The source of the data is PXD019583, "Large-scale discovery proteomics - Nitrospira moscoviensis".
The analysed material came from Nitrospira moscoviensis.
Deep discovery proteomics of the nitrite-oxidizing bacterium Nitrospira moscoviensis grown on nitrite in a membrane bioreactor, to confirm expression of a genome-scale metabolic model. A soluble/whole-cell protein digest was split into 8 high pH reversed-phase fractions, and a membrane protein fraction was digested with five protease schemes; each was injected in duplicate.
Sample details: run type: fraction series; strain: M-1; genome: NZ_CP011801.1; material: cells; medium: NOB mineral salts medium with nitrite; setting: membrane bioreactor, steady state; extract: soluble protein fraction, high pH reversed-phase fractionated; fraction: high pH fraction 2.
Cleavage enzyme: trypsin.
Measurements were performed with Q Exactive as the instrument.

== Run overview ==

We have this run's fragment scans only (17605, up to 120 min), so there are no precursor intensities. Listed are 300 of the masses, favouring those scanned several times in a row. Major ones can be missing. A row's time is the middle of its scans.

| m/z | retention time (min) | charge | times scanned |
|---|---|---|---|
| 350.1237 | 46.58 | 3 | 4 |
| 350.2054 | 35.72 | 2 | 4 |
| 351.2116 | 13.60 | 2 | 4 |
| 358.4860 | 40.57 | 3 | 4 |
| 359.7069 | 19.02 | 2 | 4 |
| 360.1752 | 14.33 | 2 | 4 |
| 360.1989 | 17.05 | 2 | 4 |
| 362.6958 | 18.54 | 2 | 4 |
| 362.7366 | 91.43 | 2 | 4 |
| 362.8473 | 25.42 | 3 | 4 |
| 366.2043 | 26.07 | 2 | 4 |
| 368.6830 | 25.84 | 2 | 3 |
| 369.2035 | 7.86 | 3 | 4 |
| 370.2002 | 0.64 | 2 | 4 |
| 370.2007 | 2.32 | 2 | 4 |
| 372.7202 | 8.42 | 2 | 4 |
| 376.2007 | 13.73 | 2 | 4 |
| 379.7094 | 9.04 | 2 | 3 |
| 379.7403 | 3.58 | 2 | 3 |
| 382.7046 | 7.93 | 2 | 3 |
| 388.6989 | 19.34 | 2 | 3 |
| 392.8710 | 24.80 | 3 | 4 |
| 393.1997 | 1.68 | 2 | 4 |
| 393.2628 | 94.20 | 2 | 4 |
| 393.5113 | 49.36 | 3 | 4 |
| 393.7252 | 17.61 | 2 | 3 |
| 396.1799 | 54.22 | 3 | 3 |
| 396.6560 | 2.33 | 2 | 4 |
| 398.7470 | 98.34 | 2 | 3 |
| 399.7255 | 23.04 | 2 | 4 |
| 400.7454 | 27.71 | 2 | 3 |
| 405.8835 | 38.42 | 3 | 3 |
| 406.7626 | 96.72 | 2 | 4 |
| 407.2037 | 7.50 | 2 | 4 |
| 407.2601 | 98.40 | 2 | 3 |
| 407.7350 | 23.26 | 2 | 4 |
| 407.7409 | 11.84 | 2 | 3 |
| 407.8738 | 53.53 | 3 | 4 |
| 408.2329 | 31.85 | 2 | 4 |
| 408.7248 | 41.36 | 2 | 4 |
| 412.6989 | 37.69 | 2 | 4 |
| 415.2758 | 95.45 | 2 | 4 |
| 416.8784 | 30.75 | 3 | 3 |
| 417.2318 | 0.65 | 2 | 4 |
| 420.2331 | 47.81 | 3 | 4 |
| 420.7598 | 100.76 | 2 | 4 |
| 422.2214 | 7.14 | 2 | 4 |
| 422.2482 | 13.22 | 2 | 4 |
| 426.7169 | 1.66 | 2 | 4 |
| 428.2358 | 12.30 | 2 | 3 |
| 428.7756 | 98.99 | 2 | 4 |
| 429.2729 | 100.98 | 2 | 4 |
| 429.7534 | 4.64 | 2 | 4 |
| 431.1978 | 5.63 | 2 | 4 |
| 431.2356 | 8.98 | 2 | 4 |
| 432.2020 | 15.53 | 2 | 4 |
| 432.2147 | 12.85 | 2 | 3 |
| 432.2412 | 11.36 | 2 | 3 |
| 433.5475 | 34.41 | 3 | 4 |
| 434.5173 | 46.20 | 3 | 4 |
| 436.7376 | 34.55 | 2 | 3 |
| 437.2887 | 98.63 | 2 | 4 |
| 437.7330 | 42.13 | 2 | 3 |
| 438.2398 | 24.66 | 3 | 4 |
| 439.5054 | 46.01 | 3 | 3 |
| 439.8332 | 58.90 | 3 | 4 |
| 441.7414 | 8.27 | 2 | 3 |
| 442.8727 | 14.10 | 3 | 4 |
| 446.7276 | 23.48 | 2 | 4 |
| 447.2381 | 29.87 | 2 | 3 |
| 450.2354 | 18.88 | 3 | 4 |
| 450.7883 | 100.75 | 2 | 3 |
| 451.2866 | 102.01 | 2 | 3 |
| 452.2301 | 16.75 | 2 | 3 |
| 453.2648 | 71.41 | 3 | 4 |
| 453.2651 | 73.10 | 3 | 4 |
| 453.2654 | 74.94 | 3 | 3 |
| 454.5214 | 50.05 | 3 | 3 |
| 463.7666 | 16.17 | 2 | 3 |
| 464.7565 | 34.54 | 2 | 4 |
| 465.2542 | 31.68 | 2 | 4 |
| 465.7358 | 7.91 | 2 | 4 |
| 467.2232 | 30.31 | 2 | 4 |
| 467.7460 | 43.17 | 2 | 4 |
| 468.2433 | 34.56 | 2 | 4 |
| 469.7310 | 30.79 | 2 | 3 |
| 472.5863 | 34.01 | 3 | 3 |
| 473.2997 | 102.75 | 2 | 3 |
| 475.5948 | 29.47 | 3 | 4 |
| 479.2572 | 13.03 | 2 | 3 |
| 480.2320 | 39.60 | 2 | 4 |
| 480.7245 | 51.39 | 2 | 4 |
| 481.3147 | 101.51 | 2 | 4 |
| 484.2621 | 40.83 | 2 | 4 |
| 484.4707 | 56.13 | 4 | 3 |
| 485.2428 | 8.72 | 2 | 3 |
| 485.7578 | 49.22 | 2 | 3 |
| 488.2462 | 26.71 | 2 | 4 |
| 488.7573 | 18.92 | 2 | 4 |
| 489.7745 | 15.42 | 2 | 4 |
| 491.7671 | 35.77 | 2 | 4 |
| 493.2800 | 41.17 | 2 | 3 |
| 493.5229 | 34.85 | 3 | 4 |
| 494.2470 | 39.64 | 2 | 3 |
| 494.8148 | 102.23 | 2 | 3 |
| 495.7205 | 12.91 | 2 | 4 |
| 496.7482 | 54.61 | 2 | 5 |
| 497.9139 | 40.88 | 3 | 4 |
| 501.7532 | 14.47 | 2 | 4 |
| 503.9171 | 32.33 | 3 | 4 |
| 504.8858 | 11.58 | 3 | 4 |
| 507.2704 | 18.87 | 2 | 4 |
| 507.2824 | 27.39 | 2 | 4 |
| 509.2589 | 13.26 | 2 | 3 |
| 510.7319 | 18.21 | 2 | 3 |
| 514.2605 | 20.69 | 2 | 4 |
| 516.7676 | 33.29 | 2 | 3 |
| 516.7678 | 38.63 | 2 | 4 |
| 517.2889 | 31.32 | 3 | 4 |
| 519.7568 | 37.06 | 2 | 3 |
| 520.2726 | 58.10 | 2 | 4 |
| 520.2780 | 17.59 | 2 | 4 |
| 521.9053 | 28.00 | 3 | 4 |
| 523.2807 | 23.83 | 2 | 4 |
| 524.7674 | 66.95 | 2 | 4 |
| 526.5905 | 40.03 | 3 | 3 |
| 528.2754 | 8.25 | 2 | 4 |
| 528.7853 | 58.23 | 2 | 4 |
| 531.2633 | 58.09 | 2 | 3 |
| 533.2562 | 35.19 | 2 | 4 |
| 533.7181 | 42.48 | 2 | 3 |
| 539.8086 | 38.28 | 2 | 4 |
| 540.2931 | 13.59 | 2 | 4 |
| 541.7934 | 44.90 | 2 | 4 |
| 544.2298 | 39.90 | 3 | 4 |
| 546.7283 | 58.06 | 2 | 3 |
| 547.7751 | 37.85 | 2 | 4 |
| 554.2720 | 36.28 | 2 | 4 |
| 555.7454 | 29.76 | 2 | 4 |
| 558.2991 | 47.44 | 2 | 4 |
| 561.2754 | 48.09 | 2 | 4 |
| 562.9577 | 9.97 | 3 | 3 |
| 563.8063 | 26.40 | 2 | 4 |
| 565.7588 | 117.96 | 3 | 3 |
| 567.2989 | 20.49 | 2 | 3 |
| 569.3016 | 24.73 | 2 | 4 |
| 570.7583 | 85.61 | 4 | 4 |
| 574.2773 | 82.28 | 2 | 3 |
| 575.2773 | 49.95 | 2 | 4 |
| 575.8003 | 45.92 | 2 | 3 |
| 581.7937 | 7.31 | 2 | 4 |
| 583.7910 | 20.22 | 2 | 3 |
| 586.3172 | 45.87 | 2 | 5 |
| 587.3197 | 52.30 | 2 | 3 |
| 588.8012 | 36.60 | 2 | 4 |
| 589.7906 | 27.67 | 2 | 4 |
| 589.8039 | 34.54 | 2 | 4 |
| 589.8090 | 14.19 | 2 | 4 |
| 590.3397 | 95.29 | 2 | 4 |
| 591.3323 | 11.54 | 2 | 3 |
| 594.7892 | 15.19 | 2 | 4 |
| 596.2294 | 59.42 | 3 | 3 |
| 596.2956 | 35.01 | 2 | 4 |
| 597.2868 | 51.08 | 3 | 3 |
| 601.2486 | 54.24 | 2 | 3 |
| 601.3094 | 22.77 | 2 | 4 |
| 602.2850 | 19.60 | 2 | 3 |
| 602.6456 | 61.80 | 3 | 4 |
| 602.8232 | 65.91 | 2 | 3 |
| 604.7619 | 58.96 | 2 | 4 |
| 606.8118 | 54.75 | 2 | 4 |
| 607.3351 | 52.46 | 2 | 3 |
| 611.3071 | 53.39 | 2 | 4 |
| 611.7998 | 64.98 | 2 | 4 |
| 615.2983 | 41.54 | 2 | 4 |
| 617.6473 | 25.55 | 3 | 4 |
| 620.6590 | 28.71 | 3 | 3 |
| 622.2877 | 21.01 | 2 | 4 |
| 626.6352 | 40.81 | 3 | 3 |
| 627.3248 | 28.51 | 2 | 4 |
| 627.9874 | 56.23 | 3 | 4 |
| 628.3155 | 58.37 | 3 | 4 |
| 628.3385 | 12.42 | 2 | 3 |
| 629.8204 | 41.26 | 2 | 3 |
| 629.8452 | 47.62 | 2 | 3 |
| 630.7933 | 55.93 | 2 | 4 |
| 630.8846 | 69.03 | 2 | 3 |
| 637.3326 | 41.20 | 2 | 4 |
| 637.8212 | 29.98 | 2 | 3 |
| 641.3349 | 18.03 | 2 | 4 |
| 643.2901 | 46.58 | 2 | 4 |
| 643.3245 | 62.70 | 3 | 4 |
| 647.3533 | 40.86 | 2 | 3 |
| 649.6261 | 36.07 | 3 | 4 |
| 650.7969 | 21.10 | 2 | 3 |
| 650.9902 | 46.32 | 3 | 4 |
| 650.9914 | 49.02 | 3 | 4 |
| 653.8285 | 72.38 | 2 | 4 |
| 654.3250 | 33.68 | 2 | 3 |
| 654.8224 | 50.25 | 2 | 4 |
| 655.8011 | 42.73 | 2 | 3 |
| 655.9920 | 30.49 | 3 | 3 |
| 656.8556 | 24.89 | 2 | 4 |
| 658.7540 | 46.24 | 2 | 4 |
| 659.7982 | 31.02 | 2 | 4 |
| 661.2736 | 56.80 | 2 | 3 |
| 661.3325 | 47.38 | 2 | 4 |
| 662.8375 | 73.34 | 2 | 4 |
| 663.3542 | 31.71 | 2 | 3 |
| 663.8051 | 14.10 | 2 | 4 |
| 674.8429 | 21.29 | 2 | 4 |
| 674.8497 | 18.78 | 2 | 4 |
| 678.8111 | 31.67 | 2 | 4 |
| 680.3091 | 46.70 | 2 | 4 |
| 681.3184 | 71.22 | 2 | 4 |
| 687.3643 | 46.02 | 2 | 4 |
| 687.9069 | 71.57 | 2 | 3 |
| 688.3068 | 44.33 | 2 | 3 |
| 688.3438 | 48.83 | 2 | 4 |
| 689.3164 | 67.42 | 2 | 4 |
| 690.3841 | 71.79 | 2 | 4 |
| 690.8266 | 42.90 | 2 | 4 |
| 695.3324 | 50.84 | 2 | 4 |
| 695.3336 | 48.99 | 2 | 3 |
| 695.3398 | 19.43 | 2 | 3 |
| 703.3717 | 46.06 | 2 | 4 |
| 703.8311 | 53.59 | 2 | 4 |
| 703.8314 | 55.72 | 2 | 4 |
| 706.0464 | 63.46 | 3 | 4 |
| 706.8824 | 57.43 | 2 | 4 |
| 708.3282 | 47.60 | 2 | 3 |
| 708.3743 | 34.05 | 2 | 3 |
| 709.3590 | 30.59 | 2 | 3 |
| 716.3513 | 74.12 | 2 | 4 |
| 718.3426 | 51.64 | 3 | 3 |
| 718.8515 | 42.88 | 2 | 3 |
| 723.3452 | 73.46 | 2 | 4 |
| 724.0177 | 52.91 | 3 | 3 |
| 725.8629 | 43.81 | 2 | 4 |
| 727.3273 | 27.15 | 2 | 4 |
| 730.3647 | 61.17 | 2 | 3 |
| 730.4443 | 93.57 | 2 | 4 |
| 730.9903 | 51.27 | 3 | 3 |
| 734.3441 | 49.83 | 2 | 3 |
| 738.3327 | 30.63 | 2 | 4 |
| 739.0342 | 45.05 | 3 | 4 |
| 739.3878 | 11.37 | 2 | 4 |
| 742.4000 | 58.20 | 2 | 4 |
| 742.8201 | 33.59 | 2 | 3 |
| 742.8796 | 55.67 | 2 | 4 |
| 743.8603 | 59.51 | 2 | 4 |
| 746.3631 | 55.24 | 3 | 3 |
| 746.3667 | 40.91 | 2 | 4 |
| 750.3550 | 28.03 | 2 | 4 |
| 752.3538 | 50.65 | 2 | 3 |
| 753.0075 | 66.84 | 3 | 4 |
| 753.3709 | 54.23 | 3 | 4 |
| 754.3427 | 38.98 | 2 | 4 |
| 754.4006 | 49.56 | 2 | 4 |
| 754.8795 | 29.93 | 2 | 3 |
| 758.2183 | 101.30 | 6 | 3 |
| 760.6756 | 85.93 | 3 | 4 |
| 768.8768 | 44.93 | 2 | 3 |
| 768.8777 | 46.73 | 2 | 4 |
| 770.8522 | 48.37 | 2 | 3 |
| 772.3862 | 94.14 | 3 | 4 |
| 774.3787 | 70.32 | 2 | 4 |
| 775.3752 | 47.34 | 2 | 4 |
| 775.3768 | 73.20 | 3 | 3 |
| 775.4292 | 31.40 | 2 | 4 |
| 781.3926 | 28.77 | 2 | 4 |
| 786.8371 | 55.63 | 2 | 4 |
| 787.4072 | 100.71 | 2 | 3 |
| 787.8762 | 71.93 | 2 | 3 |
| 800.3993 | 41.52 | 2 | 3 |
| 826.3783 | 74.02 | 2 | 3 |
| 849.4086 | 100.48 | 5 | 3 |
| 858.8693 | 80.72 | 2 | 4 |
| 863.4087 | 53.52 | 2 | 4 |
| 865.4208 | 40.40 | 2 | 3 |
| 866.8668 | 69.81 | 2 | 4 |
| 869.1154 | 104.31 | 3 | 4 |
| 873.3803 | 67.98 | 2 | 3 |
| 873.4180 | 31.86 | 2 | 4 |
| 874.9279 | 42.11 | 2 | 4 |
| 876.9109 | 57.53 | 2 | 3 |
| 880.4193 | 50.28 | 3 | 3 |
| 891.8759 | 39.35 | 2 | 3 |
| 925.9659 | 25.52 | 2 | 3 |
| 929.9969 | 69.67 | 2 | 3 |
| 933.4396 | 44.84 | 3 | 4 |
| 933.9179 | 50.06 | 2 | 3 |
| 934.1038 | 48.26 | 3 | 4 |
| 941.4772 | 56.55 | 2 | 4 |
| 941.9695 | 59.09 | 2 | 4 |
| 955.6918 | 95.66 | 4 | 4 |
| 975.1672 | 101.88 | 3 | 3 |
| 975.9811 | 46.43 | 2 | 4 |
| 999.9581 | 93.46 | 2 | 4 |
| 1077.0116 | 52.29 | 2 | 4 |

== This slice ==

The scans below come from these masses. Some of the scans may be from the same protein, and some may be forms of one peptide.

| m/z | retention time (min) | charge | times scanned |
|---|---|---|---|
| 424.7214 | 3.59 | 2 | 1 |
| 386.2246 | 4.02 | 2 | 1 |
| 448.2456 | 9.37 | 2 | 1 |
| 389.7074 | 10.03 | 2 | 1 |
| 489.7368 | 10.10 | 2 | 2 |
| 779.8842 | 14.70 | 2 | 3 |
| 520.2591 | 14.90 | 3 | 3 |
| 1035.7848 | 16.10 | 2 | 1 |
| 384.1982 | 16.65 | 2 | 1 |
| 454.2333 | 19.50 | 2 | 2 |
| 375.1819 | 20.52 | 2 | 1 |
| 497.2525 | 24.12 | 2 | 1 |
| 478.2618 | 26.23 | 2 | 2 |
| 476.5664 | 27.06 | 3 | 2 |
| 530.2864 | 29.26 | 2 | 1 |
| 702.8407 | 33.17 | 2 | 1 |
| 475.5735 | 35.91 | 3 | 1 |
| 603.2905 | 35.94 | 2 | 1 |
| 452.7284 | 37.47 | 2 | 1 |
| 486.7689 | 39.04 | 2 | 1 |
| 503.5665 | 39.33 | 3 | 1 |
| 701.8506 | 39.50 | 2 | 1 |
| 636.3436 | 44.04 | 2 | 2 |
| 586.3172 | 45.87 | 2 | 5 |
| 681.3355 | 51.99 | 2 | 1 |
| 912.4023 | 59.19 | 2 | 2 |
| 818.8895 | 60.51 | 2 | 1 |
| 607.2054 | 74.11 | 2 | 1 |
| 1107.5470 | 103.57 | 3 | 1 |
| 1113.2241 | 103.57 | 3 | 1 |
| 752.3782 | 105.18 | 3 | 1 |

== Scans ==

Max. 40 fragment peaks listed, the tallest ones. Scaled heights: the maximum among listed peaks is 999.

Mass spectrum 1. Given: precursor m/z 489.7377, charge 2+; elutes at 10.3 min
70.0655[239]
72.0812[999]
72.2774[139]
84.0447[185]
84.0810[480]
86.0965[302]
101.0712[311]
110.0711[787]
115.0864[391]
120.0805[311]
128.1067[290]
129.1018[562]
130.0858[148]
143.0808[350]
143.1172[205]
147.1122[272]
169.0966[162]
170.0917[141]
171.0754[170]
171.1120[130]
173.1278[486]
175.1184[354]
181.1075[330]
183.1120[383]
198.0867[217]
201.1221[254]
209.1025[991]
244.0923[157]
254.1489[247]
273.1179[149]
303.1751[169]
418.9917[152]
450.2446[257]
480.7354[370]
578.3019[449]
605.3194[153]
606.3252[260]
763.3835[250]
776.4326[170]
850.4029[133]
Assignments: y5 578.3019, parent-H2O²⁺ 480.7354, y1 175.1184, a1 101.0712, imm(F) 120.0805, y3 450.2446, y7 763.3835, b2-H2O 198.0867, imm(Q-NH3) 84.0447, y2 303.1751, b3 273.1179
Possible peptides: {"QSGQGAFQR": "confident, 99%"}
Protein: Para-aminobenzoate synthase component 1 (pabB, A0A0K2GHW7)

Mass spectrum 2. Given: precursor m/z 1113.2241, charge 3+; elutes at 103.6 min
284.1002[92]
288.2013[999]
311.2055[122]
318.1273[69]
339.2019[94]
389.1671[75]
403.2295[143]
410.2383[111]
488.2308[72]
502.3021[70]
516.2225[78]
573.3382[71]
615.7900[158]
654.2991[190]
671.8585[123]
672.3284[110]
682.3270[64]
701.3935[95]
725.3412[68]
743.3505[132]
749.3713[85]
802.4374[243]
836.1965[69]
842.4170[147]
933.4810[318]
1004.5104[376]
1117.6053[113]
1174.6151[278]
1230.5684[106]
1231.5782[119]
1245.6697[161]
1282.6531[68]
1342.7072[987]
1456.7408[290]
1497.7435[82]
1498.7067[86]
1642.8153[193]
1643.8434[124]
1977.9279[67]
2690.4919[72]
Assignments: y2 288.2013, y13 1342.7072, y9 1004.5104, y8 933.4810, y14 1456.7408, y11 1174.6151, y7 802.4374, b9-H2O 654.2991, y12 1245.6697, b11 842.4170, y3 403.2295, b10 743.3505, y13²⁺ 671.8585, b15 isotope 1231.5782, y10 1117.6053, internal PAGLA 410.2383, b15 1230.5684, y6 701.3935, internal PAGL 339.2019, b18-H2O 1497.7435, b7 516.2225, internal TTDA 389.1671, a7 488.2308, y5 573.3382, y4 502.3021, internal TTD 318.1273, b10-H2O 725.3412, b21-NH3 1977.9279
Possible peptides: {"AAGMGGAGVAVTTDALATYW[+15.9949]NPAGLAMTQAVDIR selected as M+1": "fairly confident, 90%"}
Protein: PorV/PorQ family protein (NITMOv2_2288, A0A0K2GCV8)

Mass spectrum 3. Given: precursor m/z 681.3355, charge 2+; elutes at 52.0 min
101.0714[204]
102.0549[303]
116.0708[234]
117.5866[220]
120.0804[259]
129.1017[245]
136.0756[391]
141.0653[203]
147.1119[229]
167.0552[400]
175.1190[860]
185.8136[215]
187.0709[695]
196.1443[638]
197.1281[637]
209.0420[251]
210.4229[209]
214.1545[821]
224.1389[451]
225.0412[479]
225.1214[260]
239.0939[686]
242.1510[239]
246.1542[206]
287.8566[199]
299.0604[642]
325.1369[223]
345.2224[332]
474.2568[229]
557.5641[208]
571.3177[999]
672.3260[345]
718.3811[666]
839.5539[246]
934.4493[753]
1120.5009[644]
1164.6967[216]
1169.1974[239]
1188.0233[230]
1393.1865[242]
Assignments: y5 571.3177, y1 175.1190, a2 214.1545, y8 934.4493, internal GE 187.0709, y6 718.3811, y10 1120.5009, b2-H2O 224.1389, parent-H2O²⁺ 672.3260, y3 345.2224, imm(E) 102.0549, b2-NH3 225.1214, imm(F) 120.0804, b2 242.1510, y4 474.2568, y2 246.1542, a1 101.0714
Possible peptides: {"QLGESEFPEVAR": "confident, 99%"}
Protein: Chemiosmotic efflux system B protein B (cebB, A0A0K2GBU7)

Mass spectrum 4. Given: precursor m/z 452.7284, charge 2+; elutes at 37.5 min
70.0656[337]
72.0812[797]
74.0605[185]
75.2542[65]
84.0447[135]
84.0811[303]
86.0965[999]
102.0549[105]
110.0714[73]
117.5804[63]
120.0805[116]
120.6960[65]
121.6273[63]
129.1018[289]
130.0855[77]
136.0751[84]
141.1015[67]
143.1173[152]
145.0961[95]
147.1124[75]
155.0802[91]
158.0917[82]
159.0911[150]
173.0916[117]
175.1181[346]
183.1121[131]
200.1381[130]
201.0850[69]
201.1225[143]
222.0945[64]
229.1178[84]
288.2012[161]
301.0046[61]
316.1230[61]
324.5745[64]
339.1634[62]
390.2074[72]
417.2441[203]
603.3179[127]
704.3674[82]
Assignments: imm(L/I) 86.0965, y1 175.1181, y3 417.2441, imm(T) 74.0605, y2 288.2012, imm(W) 159.0911, imm(E-H2O) 84.0447, y4 603.3179, a2 173.0916, a1 102.0549, y5 704.3674, y1-NH3 158.0917, b2 201.0850
Possible peptides: {"EATWELR": "confident, 99%"}
Protein: Para-aminobenzoate synthase component 1 (pabB, A0A0K2GHW7)

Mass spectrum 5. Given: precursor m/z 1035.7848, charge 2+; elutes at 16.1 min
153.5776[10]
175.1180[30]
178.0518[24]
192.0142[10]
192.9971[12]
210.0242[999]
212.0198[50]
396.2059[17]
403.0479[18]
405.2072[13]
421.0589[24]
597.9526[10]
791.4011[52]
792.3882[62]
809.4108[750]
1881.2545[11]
Assignments: none made
Possible peptides: none found

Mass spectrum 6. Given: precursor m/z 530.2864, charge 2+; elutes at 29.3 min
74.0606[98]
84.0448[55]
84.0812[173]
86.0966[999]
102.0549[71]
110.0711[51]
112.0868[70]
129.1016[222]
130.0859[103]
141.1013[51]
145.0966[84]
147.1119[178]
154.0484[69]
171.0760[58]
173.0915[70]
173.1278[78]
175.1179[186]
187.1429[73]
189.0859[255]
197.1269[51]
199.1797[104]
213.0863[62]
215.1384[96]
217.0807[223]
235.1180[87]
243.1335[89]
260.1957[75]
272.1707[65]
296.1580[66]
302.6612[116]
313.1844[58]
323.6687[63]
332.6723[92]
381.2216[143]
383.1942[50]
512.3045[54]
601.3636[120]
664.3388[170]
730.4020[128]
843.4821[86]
Assignments: imm(L/I) 86.0966, a2 189.0859, b2 217.0807, y1-H2O 129.1016, y1 147.1119, imm(K-NH3) 84.0812, y7 730.4020, y6 601.3636, y1-NH3 130.0859, internal EI-CO 215.1384, internal EI 243.1335, y8 843.4821, imm(E) 102.0549, internal AQL 313.1844, imm(E-H2O) 84.0448
Possible peptides: {"SEIEAAQLAK": "fairly confident, 90%"}
Protein: DUF4142 domain-containing protein (NITMOv2_2817, A0A0K2GE46)

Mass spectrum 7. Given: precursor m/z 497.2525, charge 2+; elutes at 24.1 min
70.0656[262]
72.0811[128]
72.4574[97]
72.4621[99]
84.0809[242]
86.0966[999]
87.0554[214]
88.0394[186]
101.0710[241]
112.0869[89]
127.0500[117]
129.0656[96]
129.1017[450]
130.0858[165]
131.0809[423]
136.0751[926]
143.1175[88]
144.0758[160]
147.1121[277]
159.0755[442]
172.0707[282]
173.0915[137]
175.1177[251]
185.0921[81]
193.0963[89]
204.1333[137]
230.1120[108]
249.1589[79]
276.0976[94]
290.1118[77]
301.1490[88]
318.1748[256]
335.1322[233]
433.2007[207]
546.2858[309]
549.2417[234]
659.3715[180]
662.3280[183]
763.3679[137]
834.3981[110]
Assignments: imm(L/I) 86.0966, imm(Y) 136.0751, y1-H2O 129.1017, y5 546.2858, b2 172.0707, y1 147.1121, y3 318.1748, imm(K-NH3) 84.0809, b3 335.1322, a1 87.0554, y4 433.2007, imm(D) 88.0394, y6 659.3715, y1-NH3 130.0858, a2 144.0758, y2 204.1333, y3-NH3 301.1490
Possible peptides: {"NGYIIDNGK": "confident, 99%"}
Protein: Uncharacterized protein (NITMOv2_3097, A0A0K2GEW9)
Probably mixed in: SAATLMNER/2 at m/z 496.74, with b2 159.0755, y1 175.1177, b3 230.1120, y4 549.2417, y5 662.3280, y6 763.3679

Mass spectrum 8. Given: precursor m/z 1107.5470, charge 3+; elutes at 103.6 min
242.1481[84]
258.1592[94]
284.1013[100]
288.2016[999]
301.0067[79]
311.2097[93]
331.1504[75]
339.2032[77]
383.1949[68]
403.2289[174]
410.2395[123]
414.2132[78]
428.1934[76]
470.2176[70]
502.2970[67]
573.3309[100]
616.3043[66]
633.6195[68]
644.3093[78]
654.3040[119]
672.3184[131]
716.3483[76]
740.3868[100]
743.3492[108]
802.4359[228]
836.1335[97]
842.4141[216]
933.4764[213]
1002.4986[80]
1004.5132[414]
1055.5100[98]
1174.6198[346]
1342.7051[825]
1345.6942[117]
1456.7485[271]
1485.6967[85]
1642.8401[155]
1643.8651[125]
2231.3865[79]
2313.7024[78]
Assignments: y2 288.2016, y13 1342.7051, y9 1004.5132, y11 1174.6198, y14 1456.7485, y7 802.4359, b11 842.4141, y8 933.4764, y3 403.2289, y15 1642.8401, b9 672.3184, internal PAGLA 410.2395, b9-H2O 654.3040, b10 743.3492, y5 573.3309, internal AGL 242.1481, internal PAGL 339.2032, y4 502.2970
Possible peptides: {"AAGMGGAGVAVTTDALATYWNPAGLAMTQAVDIR": "fairly confident, 90%"}
Protein: PorV/PorQ family protein (NITMOv2_2288, A0A0K2GCV8)

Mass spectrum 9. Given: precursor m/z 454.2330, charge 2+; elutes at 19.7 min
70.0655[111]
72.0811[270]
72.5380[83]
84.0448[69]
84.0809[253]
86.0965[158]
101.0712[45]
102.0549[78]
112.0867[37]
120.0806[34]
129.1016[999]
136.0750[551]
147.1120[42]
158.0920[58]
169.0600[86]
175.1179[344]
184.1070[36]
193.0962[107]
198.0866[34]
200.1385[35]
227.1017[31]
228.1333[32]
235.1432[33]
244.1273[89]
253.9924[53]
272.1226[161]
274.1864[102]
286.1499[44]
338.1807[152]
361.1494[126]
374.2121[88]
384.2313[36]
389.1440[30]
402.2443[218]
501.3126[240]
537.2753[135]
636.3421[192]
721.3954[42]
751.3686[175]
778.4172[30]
Assignments: imm(Y) 136.0750, y1 175.1179, imm(V) 72.0811, y4 501.3126, y3 402.2443, y2 274.1864, b2-H2O 169.0600, a1 102.0549, imm(E-H2O) 84.0448, y1-NH3 158.0920, imm(Q) 101.0712, y6 721.3954, imm(R-NH3) 112.0867, y3-H2O 384.2313, b4-H2O 389.1440, y7 778.4172
Possible peptides: {"EGGYVQVR": "confident, 99%"}
Protein: Large ribosomal subunit protein uL2 (rplB, A0A0K2GAK5)

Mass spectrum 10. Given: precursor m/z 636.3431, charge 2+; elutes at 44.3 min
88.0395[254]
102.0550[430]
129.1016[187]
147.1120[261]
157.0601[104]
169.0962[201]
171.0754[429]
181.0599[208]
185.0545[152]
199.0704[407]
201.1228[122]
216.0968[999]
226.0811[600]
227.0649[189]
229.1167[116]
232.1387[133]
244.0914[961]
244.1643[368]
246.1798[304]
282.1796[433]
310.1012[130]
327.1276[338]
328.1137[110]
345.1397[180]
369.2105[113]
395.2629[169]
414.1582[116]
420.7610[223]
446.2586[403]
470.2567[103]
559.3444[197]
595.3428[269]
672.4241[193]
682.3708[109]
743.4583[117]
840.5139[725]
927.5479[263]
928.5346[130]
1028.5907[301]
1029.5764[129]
Assignments: a2 216.0968, b2 244.0914, y8 840.5139, b2-H2O 226.0811, internal PAL 282.1796, imm(E) 102.0550, y4 446.2586, b3-H2O 327.1276, y2 246.1798, y10 1028.5907, internal PALIAE 595.3428, y9 927.5479, y1 147.1120, y8²⁺ 420.7610, internal PA 169.0962, y5 559.3444, y6 672.4241, b2-NH3 227.0649, y1-H2O 129.1016, b3 345.1397, internal PALI 395.2629, internal EV-CO 201.1228, y7 743.4583, b4-H2O 414.1582, internal EV 229.1167, internal SPAL 369.2105, b3-NH3 328.1137
Possible peptides: {"NETSPALIAEVK": "confident, 99%"}
Protein: Indole-3-glycerol phosphate synthase (trpC, A0A0K2GCM6)

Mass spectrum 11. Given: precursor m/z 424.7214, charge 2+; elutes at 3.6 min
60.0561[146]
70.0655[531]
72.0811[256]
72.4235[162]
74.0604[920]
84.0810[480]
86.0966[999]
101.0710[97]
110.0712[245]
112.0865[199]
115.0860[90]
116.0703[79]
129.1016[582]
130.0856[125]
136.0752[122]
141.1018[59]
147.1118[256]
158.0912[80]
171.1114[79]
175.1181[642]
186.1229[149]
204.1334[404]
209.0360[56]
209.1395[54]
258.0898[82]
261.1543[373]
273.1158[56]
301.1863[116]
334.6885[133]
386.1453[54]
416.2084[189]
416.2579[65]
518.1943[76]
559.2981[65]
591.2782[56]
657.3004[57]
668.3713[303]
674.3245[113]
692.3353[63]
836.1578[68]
Assignments: imm(T) 74.0604, y1 175.1181, imm(V) 72.0811, imm(R-NH3) 112.0865, parent-NH3²⁺ 416.2084, b6 674.3245, y1-NH3 158.0912, b5 559.2981, y6 692.3353, b6-NH3 657.3004, y2-NH3 273.1158
Possible peptides: {"RTAMVDR": "tentative, 55%"}
Protein: Aminotransferase (aspC, A0A0K2GBZ8), if the peptide is right

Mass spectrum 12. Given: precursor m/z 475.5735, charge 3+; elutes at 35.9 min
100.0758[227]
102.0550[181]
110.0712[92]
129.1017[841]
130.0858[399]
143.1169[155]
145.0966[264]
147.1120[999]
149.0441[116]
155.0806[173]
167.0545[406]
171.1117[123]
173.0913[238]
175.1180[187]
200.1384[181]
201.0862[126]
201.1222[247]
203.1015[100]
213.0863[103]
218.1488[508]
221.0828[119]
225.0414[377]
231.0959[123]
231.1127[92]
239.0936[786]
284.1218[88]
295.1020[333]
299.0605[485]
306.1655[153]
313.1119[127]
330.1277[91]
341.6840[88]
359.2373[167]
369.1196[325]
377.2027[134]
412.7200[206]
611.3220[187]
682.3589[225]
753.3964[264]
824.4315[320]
Assignments: y8 824.4315, a2 145.0966, y7 753.3964, b2 173.0913, y6 682.3589, y8²⁺ 412.7200, y1 175.1180, y5 611.3220, imm(E) 102.0550, b2-H2O 155.0806, y3 359.2373, y5²⁺ 306.1655, y7²⁺ 377.2027, imm(H) 110.0712, internal EEA 330.1277, y6²⁺ 341.6840, b3-H2O 284.1218
Possible peptides: {"ATEEAVAAAHDALR": "confident, 99%"}
Protein: Xaa-Pro aminopeptidase (pepP, A0A0K2GFL6)

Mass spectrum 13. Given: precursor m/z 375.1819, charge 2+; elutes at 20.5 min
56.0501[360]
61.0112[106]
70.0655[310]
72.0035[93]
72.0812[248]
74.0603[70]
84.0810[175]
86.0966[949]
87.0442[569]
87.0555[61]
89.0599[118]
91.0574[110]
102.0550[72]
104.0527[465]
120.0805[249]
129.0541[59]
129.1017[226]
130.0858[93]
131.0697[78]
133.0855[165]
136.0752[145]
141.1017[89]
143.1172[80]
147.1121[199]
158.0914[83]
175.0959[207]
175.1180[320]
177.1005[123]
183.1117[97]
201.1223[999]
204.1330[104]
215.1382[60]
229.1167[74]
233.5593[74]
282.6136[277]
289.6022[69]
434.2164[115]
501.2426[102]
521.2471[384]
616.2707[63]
Assignments: a2 201.1223, imm(L/I) 86.0966, imm(M) 104.0527, y5 521.2471, y1 175.1180, y4 434.2164, y1-NH3 158.0914, b2 229.1167
Possible peptides: {"DLSGAMR": "fairly confident, 90%"}
Protein: J domain-containing protein (NITMOv2_2097, A0A0K2GCD5)

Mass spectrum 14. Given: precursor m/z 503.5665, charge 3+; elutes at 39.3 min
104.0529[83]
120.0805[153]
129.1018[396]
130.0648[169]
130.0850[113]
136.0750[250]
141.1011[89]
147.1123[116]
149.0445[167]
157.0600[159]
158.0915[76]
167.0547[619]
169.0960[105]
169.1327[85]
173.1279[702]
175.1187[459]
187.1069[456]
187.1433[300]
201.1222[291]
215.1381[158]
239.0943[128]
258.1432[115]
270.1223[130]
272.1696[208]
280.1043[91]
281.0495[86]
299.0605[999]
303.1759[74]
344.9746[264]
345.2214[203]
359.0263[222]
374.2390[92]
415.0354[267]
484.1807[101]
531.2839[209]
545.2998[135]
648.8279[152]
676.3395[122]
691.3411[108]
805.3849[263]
Assignments: none made
Possible peptides: unassigned

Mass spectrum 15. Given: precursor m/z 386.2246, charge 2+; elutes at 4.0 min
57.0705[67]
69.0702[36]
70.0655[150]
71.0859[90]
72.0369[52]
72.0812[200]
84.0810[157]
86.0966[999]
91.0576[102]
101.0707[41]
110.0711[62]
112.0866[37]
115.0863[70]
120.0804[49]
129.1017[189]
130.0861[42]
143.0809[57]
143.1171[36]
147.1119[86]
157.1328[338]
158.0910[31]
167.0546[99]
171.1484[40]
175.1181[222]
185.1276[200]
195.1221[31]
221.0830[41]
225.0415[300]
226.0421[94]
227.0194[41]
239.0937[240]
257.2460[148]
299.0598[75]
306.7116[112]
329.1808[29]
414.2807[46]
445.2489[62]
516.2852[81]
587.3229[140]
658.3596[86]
Assignments: imm(L/I) 86.0966, a2 157.1328, y1 175.1181, b2 185.1276, y6 587.3229, y7 658.3596, y5 516.2852, internal AA-CO 115.0863, y4 445.2489, internal AA 143.0809, imm(Q) 101.0707, imm(R-NH3) 112.0866, y1-NH3 158.0910
Possible peptides: {"IAAAAQAR": "confident, 99%"}
Protein: Uncharacterized protein (NITMOv2_0729, A0A0K2G8A3)

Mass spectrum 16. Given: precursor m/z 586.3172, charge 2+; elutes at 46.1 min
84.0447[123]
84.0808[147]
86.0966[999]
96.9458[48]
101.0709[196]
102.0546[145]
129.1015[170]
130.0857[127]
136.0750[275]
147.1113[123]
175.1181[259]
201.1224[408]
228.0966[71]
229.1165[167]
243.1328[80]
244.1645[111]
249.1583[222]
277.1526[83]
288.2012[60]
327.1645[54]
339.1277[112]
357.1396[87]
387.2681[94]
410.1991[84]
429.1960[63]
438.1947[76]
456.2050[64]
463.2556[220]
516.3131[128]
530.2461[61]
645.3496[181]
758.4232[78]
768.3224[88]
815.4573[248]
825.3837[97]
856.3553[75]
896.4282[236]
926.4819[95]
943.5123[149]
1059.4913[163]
Assignments: imm(L/I) 86.0966, a2 201.1224, y1 175.1181, y7 815.4573, y8-H2O²⁺ 463.2556, imm(Q) 101.0709, y5 645.3496, b2 229.1165, y8 943.5123, imm(E) 102.0546, y4 516.3131, imm(E-H2O) 84.0447, y8-NH3 926.4819, y3 387.2681, internal LE 243.1328, internal GLEE 429.1960, y2 288.2012
Possible peptides: {"VEQGLEEVIR": "confident, 99%"}
Protein: J domain-containing protein (NITMOv2_2097, A0A0K2GCD5)

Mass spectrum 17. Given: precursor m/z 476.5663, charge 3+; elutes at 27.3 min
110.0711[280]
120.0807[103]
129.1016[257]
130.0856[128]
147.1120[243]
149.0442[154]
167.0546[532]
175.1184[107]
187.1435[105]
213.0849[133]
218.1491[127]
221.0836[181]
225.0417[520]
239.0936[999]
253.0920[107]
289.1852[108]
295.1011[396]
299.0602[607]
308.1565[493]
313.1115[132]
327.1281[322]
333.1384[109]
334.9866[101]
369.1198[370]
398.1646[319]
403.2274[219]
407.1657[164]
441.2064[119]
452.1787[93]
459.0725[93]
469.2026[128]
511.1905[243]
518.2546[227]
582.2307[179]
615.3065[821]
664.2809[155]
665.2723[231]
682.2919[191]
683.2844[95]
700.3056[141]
Assignments: y6 615.3065, y6²⁺ 308.1565, internal PDN 327.1281, internal PDNA 398.1646, imm(H) 110.0711, y1-H2O 129.1016, b4-NH3 511.1905, y1 147.1120, y5 518.2546, y4 403.2274, b6-H2O 682.2919, b5-NH3 582.2307, b6 700.3056, y1-NH3 130.0856, internal PDNAA 469.2026, y2 218.1491, y3 289.1852, imm(F) 120.0807
Possible peptides: {"QFHDATLPDNAAK": "confident, 99%"}
Protein: Phosphomethylpyrimidine synthase (thiC, A0A0K2G9W3)

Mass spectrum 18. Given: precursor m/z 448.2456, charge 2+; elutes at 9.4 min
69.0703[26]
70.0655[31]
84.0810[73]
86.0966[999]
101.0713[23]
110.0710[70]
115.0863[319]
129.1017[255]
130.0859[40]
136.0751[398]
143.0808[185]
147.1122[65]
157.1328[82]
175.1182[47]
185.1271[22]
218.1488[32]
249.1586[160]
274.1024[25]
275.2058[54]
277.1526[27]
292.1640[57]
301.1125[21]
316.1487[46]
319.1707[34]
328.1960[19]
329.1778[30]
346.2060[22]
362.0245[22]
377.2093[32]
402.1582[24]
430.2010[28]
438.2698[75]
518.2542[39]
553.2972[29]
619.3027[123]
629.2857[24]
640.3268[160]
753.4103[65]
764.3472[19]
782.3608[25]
Assignments: imm(L/I) 86.0966, imm(Y) 136.0751, a2 115.0863, y1-H2O 129.1017, b2 143.0808, y5 640.3268, internal AL-CO 157.1328, y3 438.2698, imm(K-NH3) 84.0810, y6 753.4103, y1 147.1122, internal YK 292.1640, y2 275.2058, internal LSD 316.1487, y1-NH3 130.0859, y6²⁺ 377.2093, y4 553.2972, y4²⁺ 277.1526, internal AL 185.1271
Possible peptides: {"AALSDYKK": "confident, 99%"}
Protein: Iron-sulfur cluster assembly scaffold protein IscU (iscU, A0A0K2GID4)
Probably mixed in: IYTGDQAK/2 at m/z 448.23, with y2 218.1488, y3 346.2060, y5 518.2542, y6 619.3027, y7 782.3608

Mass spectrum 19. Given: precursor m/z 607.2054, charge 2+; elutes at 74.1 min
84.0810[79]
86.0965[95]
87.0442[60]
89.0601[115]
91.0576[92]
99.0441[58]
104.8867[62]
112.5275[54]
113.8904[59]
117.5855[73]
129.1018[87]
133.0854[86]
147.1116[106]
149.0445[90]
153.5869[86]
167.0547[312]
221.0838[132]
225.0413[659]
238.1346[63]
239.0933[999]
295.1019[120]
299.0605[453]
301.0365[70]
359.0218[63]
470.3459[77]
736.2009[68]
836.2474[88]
Assignments: none made
Possible peptides: none found

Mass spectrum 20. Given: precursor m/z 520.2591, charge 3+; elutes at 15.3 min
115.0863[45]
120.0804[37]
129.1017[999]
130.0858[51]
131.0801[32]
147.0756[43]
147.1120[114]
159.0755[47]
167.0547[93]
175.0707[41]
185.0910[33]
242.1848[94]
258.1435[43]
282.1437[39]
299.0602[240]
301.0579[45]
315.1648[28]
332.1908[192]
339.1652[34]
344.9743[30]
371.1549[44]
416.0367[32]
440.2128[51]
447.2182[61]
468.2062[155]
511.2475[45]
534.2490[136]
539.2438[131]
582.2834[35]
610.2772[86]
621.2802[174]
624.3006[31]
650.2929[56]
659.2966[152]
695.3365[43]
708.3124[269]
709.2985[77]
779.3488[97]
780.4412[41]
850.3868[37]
Assignments: y1-H2O 129.1017, y7 708.3124, y3 332.1908, y6 621.2802, internal PPSGE 468.2062, y14²⁺ 659.2966, y5 534.2490, internal PPSGEA 539.2438, y1 147.1120, y8 779.3488, b2 242.1848, y4 447.2182, y14-H2O²⁺ 650.2929, y1-NH3 130.0858, internal PSGE 371.1549, y2-NH3 258.1435, internal PPS 282.1437, y9 850.3868, internal PPSG 339.1652, y3-NH3 315.1648
Possible peptides: {"LKPPSGEAASSSN[+0.9840]GQK": "confident, 99%"}
Protein: Putative regulatory protein FmdB zinc ribbon domain-containing protein (NITMOv2_2050, A0A0K2GD03)

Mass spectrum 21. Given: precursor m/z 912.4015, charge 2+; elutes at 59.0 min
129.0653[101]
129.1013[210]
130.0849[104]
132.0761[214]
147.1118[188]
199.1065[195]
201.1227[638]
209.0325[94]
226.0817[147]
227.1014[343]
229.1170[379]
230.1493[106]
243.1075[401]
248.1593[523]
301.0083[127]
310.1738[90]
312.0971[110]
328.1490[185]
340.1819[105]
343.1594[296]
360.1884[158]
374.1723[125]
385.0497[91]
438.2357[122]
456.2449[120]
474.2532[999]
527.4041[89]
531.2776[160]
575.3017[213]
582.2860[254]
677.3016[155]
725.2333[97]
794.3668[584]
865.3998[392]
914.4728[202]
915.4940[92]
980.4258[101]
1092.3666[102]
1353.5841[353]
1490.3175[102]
Assignments: a2 201.1227, y7 794.3668, internal NQ 243.1075, y8 865.3998, b2 229.1170, y12 1353.5841, internal PE 227.1014, b3 343.1594, y5 582.2860, y1-H2O 129.1013, internal PE-CO 199.1065, y1 147.1118, y12²⁺ 677.3016, y3 438.2357, y1-NH3 130.0849, y9 980.4258, y2 310.1738
Possible peptides: {"DLNQPEFDAPDGSQYK": "confident, 99%"}
Protein: PorV/PorQ family protein (NITMOv2_2288, A0A0K2GCV8)

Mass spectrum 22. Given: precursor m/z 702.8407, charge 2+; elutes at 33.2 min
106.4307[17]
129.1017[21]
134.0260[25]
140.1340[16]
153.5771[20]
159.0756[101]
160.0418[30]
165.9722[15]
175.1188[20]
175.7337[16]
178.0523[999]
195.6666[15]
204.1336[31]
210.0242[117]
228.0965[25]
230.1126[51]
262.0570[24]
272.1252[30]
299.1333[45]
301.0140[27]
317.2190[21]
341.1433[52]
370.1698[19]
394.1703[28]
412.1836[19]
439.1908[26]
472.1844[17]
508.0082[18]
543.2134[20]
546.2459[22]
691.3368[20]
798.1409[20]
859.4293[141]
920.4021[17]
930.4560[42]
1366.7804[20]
Assignments: y9 859.4293, b2 159.0756, internal PAGD 341.1433, b3 230.1126, b4-H2O 299.1333, y10 930.4560, y2 204.1336, b7 546.2459, y1-H2O 129.1017, y3 317.2190, y7 691.3368, internal PAGDM 472.1844
Possible peptides: {"TGASSAAPAGDMALGK": "fairly confident, 90%"}
Protein: Uncharacterized protein (NITMOv2_3651, A0A0K2GGF5)

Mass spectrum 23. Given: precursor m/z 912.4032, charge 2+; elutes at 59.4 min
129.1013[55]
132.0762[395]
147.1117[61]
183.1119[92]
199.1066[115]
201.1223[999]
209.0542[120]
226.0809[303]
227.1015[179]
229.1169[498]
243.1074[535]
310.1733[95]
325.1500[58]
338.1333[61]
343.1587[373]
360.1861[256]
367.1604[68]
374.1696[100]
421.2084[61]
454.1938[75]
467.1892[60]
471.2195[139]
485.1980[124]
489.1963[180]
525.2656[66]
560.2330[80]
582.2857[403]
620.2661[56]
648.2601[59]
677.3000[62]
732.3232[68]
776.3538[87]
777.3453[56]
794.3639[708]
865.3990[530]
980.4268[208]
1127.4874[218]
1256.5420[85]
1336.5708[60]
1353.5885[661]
Same precursor as scan 21 and at about the same time. The peaks in common include scan 21's y1, y2, y5, y7, y8, y9, y12 and y12²⁺.
Assignments: a2 201.1223, y7 794.3639, y12 1353.5885, internal NQ 243.1074, y8 865.3990, b2 229.1169, y5 582.2857, b3 343.1587, b10 1127.4874, y9 980.4268, internal PEFD 489.1963, internal PE 227.1015, b4 471.2195, internal PDGSQ 485.1980, internal PE-CO 199.1066, internal PEF 374.1696, y2 310.1733, y7-H2O 776.3538, y11 1256.5420, internal PEFDA 560.2330, b4-NH3 454.1938, y13-H2O²⁺ 732.3232, y4 525.2656, y12²⁺ 677.3000, y1 147.1117, y3-NH3 421.2084, y12-NH3 1336.5708, internal PDGSQY 648.2601, b3-H2O 325.1500, y7-NH3 777.3453, y11-NH3²⁺ 620.2661, y1-H2O 129.1013
Possible peptides: {"DLNQPEFDAPDGSQYK": "confident, 99%"}
Protein: PorV/PorQ family protein (NITMOv2_2288, A0A0K2GCV8)

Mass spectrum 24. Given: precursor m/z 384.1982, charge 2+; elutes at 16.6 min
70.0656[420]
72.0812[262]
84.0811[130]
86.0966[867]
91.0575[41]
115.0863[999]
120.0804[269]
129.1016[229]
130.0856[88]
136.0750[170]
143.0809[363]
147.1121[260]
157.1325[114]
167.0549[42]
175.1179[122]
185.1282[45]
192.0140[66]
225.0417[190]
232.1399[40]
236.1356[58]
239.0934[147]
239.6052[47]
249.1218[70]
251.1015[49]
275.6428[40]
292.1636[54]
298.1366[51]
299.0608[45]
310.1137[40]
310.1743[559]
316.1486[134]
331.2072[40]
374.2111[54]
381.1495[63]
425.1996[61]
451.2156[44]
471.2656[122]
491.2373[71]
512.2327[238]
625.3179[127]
Against scan 18, the neutral mass is about 128.09 Da lighter. Shared peaks include scan 18's b2 and y1. Shifted by that mass: scan 18's y3 to 310.1743 (y2 here), y4 to 425.1996 (y3 here), y5 to 512.2327 (y4 here), y6 to 625.3179 (y5 here).
Assignments: a2 115.0863, imm(L/I) 86.0966, y2 310.1743, b2 143.0809, y1 147.1121, y4 512.2327, y1-H2O 129.1016, imm(Y) 136.0750, internal LSD 316.1486, imm(K-NH3) 84.0811, y5 625.3179, internal AL-CO 157.1325, y1-NH3 130.0856, y3 425.1996, y2-H2O 292.1636, internal LSD-H2O 298.1366, internal AL 185.1282
Possible peptides: {"AALSDYK": "confident, 99%"}
Protein: Iron-sulfur cluster assembly scaffold protein IscU (iscU, A0A0K2GID4)
Probably mixed in: GDHAVPVPAQR/3 at m/z 382.87, with y1 175.1179, b3 310.1137, y3 374.2111, b4 381.1495, y4 471.2656

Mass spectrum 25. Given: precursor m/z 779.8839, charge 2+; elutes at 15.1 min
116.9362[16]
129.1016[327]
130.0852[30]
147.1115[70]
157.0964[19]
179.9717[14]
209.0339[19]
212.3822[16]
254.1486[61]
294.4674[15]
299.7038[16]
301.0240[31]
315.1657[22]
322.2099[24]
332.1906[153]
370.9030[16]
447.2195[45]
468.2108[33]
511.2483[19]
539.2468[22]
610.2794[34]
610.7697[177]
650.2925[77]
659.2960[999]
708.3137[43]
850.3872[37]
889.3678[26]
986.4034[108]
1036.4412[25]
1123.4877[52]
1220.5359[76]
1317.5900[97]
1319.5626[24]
The same neutral mass as scan 20, at another charge and at about the same time. Shared peaks include scan 20's y1, y3, y4, y7, y9 and y14²⁺.
Assignments: y14²⁺ 659.2960, y1-H2O 129.1016, y13²⁺ 610.7697, y3 332.1906, y14 1317.5900, y14-H2O²⁺ 650.2925, y13 1220.5359, y1 147.1115, y12 1123.4877, y4 447.2195, y7 708.3137, y9 850.3872, internal PPSGE 468.2108, y1-NH3 130.0852, y11 1036.4412, b3-NH3 322.2099, internal PPSGEA 539.2468, y3-NH3 315.1657
Possible peptides: {"LKPPSGEAASSSN[+0.9840]GQK": "confident, 99%"}
Protein: Putative regulatory protein FmdB zinc ribbon domain-containing protein (NITMOv2_2050, A0A0K2GD03)

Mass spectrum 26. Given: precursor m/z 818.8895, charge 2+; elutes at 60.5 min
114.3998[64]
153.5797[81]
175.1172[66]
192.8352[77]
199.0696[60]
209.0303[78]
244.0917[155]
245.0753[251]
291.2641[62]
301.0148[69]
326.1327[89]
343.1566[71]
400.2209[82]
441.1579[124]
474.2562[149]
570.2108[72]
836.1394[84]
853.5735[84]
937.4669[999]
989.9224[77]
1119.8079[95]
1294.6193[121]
Assignments: y9 937.4669, internal DE 245.0753, b2 244.0917, b4-NH3 441.1579, y12 1294.6193, b3-NH3 326.1327, b3 343.1566, y1 175.1172
Possible peptides: {"QDVDELPSVTSAYGR": "fairly confident, 90%"}
Protein: Phosphomethylpyrimidine synthase (thiC, A0A0K2G9W3)

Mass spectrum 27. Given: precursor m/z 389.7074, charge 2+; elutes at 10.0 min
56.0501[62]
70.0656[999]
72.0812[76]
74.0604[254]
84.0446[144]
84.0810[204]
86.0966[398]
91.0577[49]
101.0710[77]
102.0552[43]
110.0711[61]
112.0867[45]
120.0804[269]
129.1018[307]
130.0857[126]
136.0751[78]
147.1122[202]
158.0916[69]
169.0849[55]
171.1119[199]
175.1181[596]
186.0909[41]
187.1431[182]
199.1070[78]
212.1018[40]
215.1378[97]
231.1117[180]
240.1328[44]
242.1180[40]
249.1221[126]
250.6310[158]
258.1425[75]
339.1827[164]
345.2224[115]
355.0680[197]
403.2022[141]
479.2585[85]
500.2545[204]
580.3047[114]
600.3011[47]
Assignments: imm(P) 70.0656, y1-H2O 129.1018, imm(F) 120.0804, a1 74.0604, imm(K-NH3) 84.0810, y1 147.1122, a2 171.1119, y6²⁺ 339.1827, imm(Q-NH3) 84.0446, y1-NH3 130.0857, y5 580.3047, y4 479.2585, b2 199.1070, imm(Q) 101.0710, y2-NH3 258.1425, y4²⁺ 240.1328
Possible peptides: {"TPTGFQK": "confident, 99%"}
Protein: Uncharacterized protein (NITMOv2_3123, A0A0K2GFZ0)

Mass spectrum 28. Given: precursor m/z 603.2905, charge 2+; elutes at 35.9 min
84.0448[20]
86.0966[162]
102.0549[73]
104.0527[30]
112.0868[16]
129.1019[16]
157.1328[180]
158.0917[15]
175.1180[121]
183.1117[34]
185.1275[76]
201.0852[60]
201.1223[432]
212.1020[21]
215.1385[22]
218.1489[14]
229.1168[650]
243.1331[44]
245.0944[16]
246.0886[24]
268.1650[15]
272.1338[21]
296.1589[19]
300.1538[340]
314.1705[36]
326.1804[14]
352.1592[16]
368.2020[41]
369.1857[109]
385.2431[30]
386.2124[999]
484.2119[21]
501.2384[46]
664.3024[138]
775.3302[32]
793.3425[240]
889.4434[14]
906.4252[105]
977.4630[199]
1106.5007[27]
Assignments: y3 386.2124, b2 229.1168, a2 201.1223, b3 300.1538, y6 793.3425, y8 977.4630, internal AI-CO 157.1328, imm(L/I) 86.0966, y5 664.3024, y1 175.1180, y3-NH3 369.1857, y7 906.4252, internal AI 185.1275, imm(E) 102.0549, internal EA 201.0852, y4 501.2384, internal IE 243.1331, y3-H2O 368.2020, internal EAI 314.1705, y6-H2O 775.3302, y9 1106.5007, internal IE-CO 215.1385, y2-NH3 272.1338, internal PN 212.1020, y4-NH3 484.2119, imm(E-H2O) 84.0448, internal EAI-H2O 296.1589, imm(R-NH3) 112.0868, y1-NH3 158.0917
Possible peptides: {"VEAIEYDPNR": "confident, 99%"}
Protein: Large ribosomal subunit protein uL2 (rplB, A0A0K2GAK5)

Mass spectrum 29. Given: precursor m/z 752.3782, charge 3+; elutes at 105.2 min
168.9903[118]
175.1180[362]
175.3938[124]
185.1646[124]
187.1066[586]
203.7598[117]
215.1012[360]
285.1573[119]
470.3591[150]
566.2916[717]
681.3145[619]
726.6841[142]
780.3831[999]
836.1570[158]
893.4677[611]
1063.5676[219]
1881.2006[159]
Assignments: y6 780.3831, y4 566.2916, y5 681.3145, y7 893.4677, a2 187.1066, y1 175.1180, b2 215.1012, y9 1063.5676
Possible peptides: {"DVGQVEVTSFEGLLVDYVER selected as M+1": "fairly confident, 90%"}
Protein: Phosphopantetheine adenylyltransferase (coaD, A0A0K2GC93)

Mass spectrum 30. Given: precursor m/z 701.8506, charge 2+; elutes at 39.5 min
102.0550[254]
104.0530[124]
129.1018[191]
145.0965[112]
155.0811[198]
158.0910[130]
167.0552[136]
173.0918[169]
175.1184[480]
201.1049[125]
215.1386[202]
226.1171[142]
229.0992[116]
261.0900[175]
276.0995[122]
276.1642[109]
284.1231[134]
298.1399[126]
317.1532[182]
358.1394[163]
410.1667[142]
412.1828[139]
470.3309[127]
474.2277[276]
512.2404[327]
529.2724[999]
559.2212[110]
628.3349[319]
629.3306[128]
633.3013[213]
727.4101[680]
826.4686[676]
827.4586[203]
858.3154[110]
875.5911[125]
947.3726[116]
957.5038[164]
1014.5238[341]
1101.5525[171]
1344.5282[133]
Assignments: y4 529.2724, y6 727.4101, y7 826.4686, y1 175.1184, y9 1014.5238, y4-NH3 512.2404, y5 628.3349, imm(E) 102.0550, b2-H2O 155.0811, y10 1101.5525, b2 173.0918, y8 957.5038, internal PQ 226.1171, b3-H2O 284.1231, y1-NH3 158.0910, imm(M) 104.0530, internal SGM 276.0995, a2 145.0965, b6-H2O 559.2212
Possible peptides: {"ATESGMVVVPQER": "confident, 99%"}
Protein: Chemiosmotic efflux system B protein B (cebB, A0A0K2GBU7)

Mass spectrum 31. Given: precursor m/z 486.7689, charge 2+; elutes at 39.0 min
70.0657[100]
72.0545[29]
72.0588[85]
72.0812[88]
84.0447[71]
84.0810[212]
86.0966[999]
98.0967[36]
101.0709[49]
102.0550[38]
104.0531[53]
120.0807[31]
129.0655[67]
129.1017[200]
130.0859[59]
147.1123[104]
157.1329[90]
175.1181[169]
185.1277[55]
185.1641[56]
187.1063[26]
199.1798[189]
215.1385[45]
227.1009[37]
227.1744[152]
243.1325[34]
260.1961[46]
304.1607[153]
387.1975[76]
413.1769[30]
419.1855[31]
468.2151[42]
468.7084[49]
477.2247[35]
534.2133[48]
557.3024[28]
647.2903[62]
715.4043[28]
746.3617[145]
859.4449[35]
Assignments: imm(L/I) 86.0966, a2 199.1798, y1 175.1181, y2 304.1607, b2 227.1744, y6 746.3617, imm(V) 72.0812, imm(E-H2O) 84.0447, y5 647.2903, y4 534.2133, imm(E) 102.0550, y7 859.4449, y3 419.1855
Possible peptides: {"ILVIDDER": "confident, 99%"}
Protein: Response regulator receiver domain (NITMOv2_3262, A0A0K2GGA3)

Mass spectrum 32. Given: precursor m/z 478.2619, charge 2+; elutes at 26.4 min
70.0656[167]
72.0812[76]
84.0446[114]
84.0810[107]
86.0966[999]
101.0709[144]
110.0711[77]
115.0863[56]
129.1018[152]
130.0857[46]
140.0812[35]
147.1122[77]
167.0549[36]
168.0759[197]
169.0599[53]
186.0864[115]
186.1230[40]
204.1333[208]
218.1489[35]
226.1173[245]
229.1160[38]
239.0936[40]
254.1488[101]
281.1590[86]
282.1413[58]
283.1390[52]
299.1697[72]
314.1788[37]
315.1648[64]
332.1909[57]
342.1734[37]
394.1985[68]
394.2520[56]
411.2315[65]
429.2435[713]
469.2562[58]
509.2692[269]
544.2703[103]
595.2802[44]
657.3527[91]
Assignments: imm(L/I) 86.0966, y4 429.2435, b5-H2O 509.2692, internal PQ 226.1173, y2 204.1333, b2-H2O 168.0759, imm(P) 70.0656, y1-H2O 129.1018, a1 101.0709, b2 186.0864, imm(Q-NH3) 84.0446, imm(K-NH3) 84.0810, y5 544.2703, y6 657.3527, b3-H2O 281.1590, y1 147.1122, b3 299.1697, y4-H2O 411.2315, y3-NH3 315.1648, b3-NH3 282.1413, parent-H2O²⁺ 469.2562, y3 332.1909, b2-NH3 169.0599, internal PQG 283.1390, y1-NH3 130.0857, y2-H2O 186.1230, internal LD 229.1160, y3-H2O 314.1788
Possible peptides: {"QGILDPQGK": "confident, 99%"}
Protein: Phosphoribosylformylglycinamidine synthase subunit PurS (purS, A0A0K2GAV8)

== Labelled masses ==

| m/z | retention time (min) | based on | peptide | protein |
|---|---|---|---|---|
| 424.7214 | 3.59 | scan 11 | RTAMVDR (uncertain) | aspC, if the peptide is right |
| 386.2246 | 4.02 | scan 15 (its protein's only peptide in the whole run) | IAAAAQAR | Uncharacterized protein (A0A0K2G8A3) (rests on one peptide) |
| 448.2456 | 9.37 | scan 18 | AALSDYKK | iscU |
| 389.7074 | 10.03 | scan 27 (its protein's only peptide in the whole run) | TPTGFQK | Uncharacterized protein (A0A0K2GFZ0) (rests on one peptide) |
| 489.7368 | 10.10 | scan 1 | QSGQGAFQR | pabB |
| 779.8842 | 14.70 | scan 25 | LKPPSGEAASSSN[+0.9840]GQK | Putative regulatory protein FmdB zinc ribbon domain-containing protein (A0A0K2GD03) |
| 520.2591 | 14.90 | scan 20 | LKPPSGEAASSSN[+0.9840]GQK | Putative regulatory protein FmdB zinc ribbon domain-containing protein (A0A0K2GD03) |
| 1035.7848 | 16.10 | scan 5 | unassigned | - |
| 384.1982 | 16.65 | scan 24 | AALSDYK | iscU |
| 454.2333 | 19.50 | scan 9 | EGGYVQVR | rplB |
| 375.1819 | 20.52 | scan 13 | DLSGAMR | J domain-containing protein (A0A0K2GCD5) |
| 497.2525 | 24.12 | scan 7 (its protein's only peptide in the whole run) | NGYIIDNGK | Uncharacterized protein (A0A0K2GEW9) (rests on one peptide) |
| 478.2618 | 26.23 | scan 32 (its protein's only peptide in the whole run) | QGILDPQGK | purS (rests on one peptide) |
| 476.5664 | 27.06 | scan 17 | QFHDATLPDNAAK | thiC |
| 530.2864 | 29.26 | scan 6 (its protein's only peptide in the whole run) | SEIEAAQLAK | DUF4142 domain-containing protein (A0A0K2GE46) (rests on one peptide) |
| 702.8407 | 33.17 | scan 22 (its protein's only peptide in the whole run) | TGASSAAPAGDMALGK | Uncharacterized protein (A0A0K2GGF5) (rests on one peptide) |
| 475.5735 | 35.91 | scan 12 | ATEEAVAAAHDALR | pepP |
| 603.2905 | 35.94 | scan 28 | VEAIEYDPNR | rplB |
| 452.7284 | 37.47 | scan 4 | EATWELR | pabB |
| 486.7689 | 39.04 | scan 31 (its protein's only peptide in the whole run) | ILVIDDER | Response regulator receiver domain (A0A0K2GGA3) (rests on one peptide) |
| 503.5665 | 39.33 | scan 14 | unassigned | - |
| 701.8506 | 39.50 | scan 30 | ATESGMVVVPQER | cebB |
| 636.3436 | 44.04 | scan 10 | NETSPALIAEVK | trpC |
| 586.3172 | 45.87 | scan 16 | VEQGLEEVIR | J domain-containing protein (A0A0K2GCD5) |
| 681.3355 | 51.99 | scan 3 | QLGESEFPEVAR | cebB |
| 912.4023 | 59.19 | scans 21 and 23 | DLNQPEFDAPDGSQYK | PorV/PorQ family protein (A0A0K2GCV8) |
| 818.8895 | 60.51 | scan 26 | QDVDELPSVTSAYGR | thiC |
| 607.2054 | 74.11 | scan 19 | unassigned | - |
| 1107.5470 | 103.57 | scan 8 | AAGMGGAGVAVTTDALATYWNPAGLAMTQAVDIR | PorV/PorQ family protein (A0A0K2GCV8) |
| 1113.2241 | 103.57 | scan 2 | AAGMGGAGVAVTTDALATYW[+15.9949]NPAGLAMTQAVDIR selected as M+1 | PorV/PorQ family protein (A0A0K2GCV8) |
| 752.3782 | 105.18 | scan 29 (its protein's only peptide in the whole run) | DVGQVEVTSFEGLLVDYVER selected as M+1 | coaD (rests on one peptide) |

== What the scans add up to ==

- Scans 1 and 4: 2 peptides of Para-aminobenzoate synthase component 1 (pabB, A0A0K2GHW7). These scans cover residues 72-78 and 85-93 of its 490 residues.
- Scans 2, 8, 21 and 23: 2 peptides of PorV/PorQ family protein (NITMOv2_2288, A0A0K2GCV8). These scans cover residues 33-66 and 245-260 of its 368 residues.
- Scans 3 and 30: 2 peptides of Chemiosmotic efflux system B protein B (cebB, A0A0K2GBU7). These scans cover residues 77-89 and 175-186 of its 418 residues.
- Scans 9 and 28: 2 peptides of Large ribosomal subunit protein uL2 (rplB, A0A0K2GAK5). These scans cover residues 78-87 and 168-175 of its 280 residues.
- Scans 13 and 16: 2 peptides of J domain-containing protein (NITMOv2_2097, A0A0K2GCD5). These scans cover residues 48-57 and 71-77 of its 209 residues.
- Scans 17 and 26: 2 peptides of Phosphomethylpyrimidine synthase (thiC, A0A0K2G9W3). These scans cover residues 101-115 and 567-579 of its 635 residues.
- Scans 18 and 24: 2 peptides of Iron-sulfur cluster assembly scaffold protein IscU (iscU, A0A0K2GID4). These scans cover residues 115-122 of its 136 residues.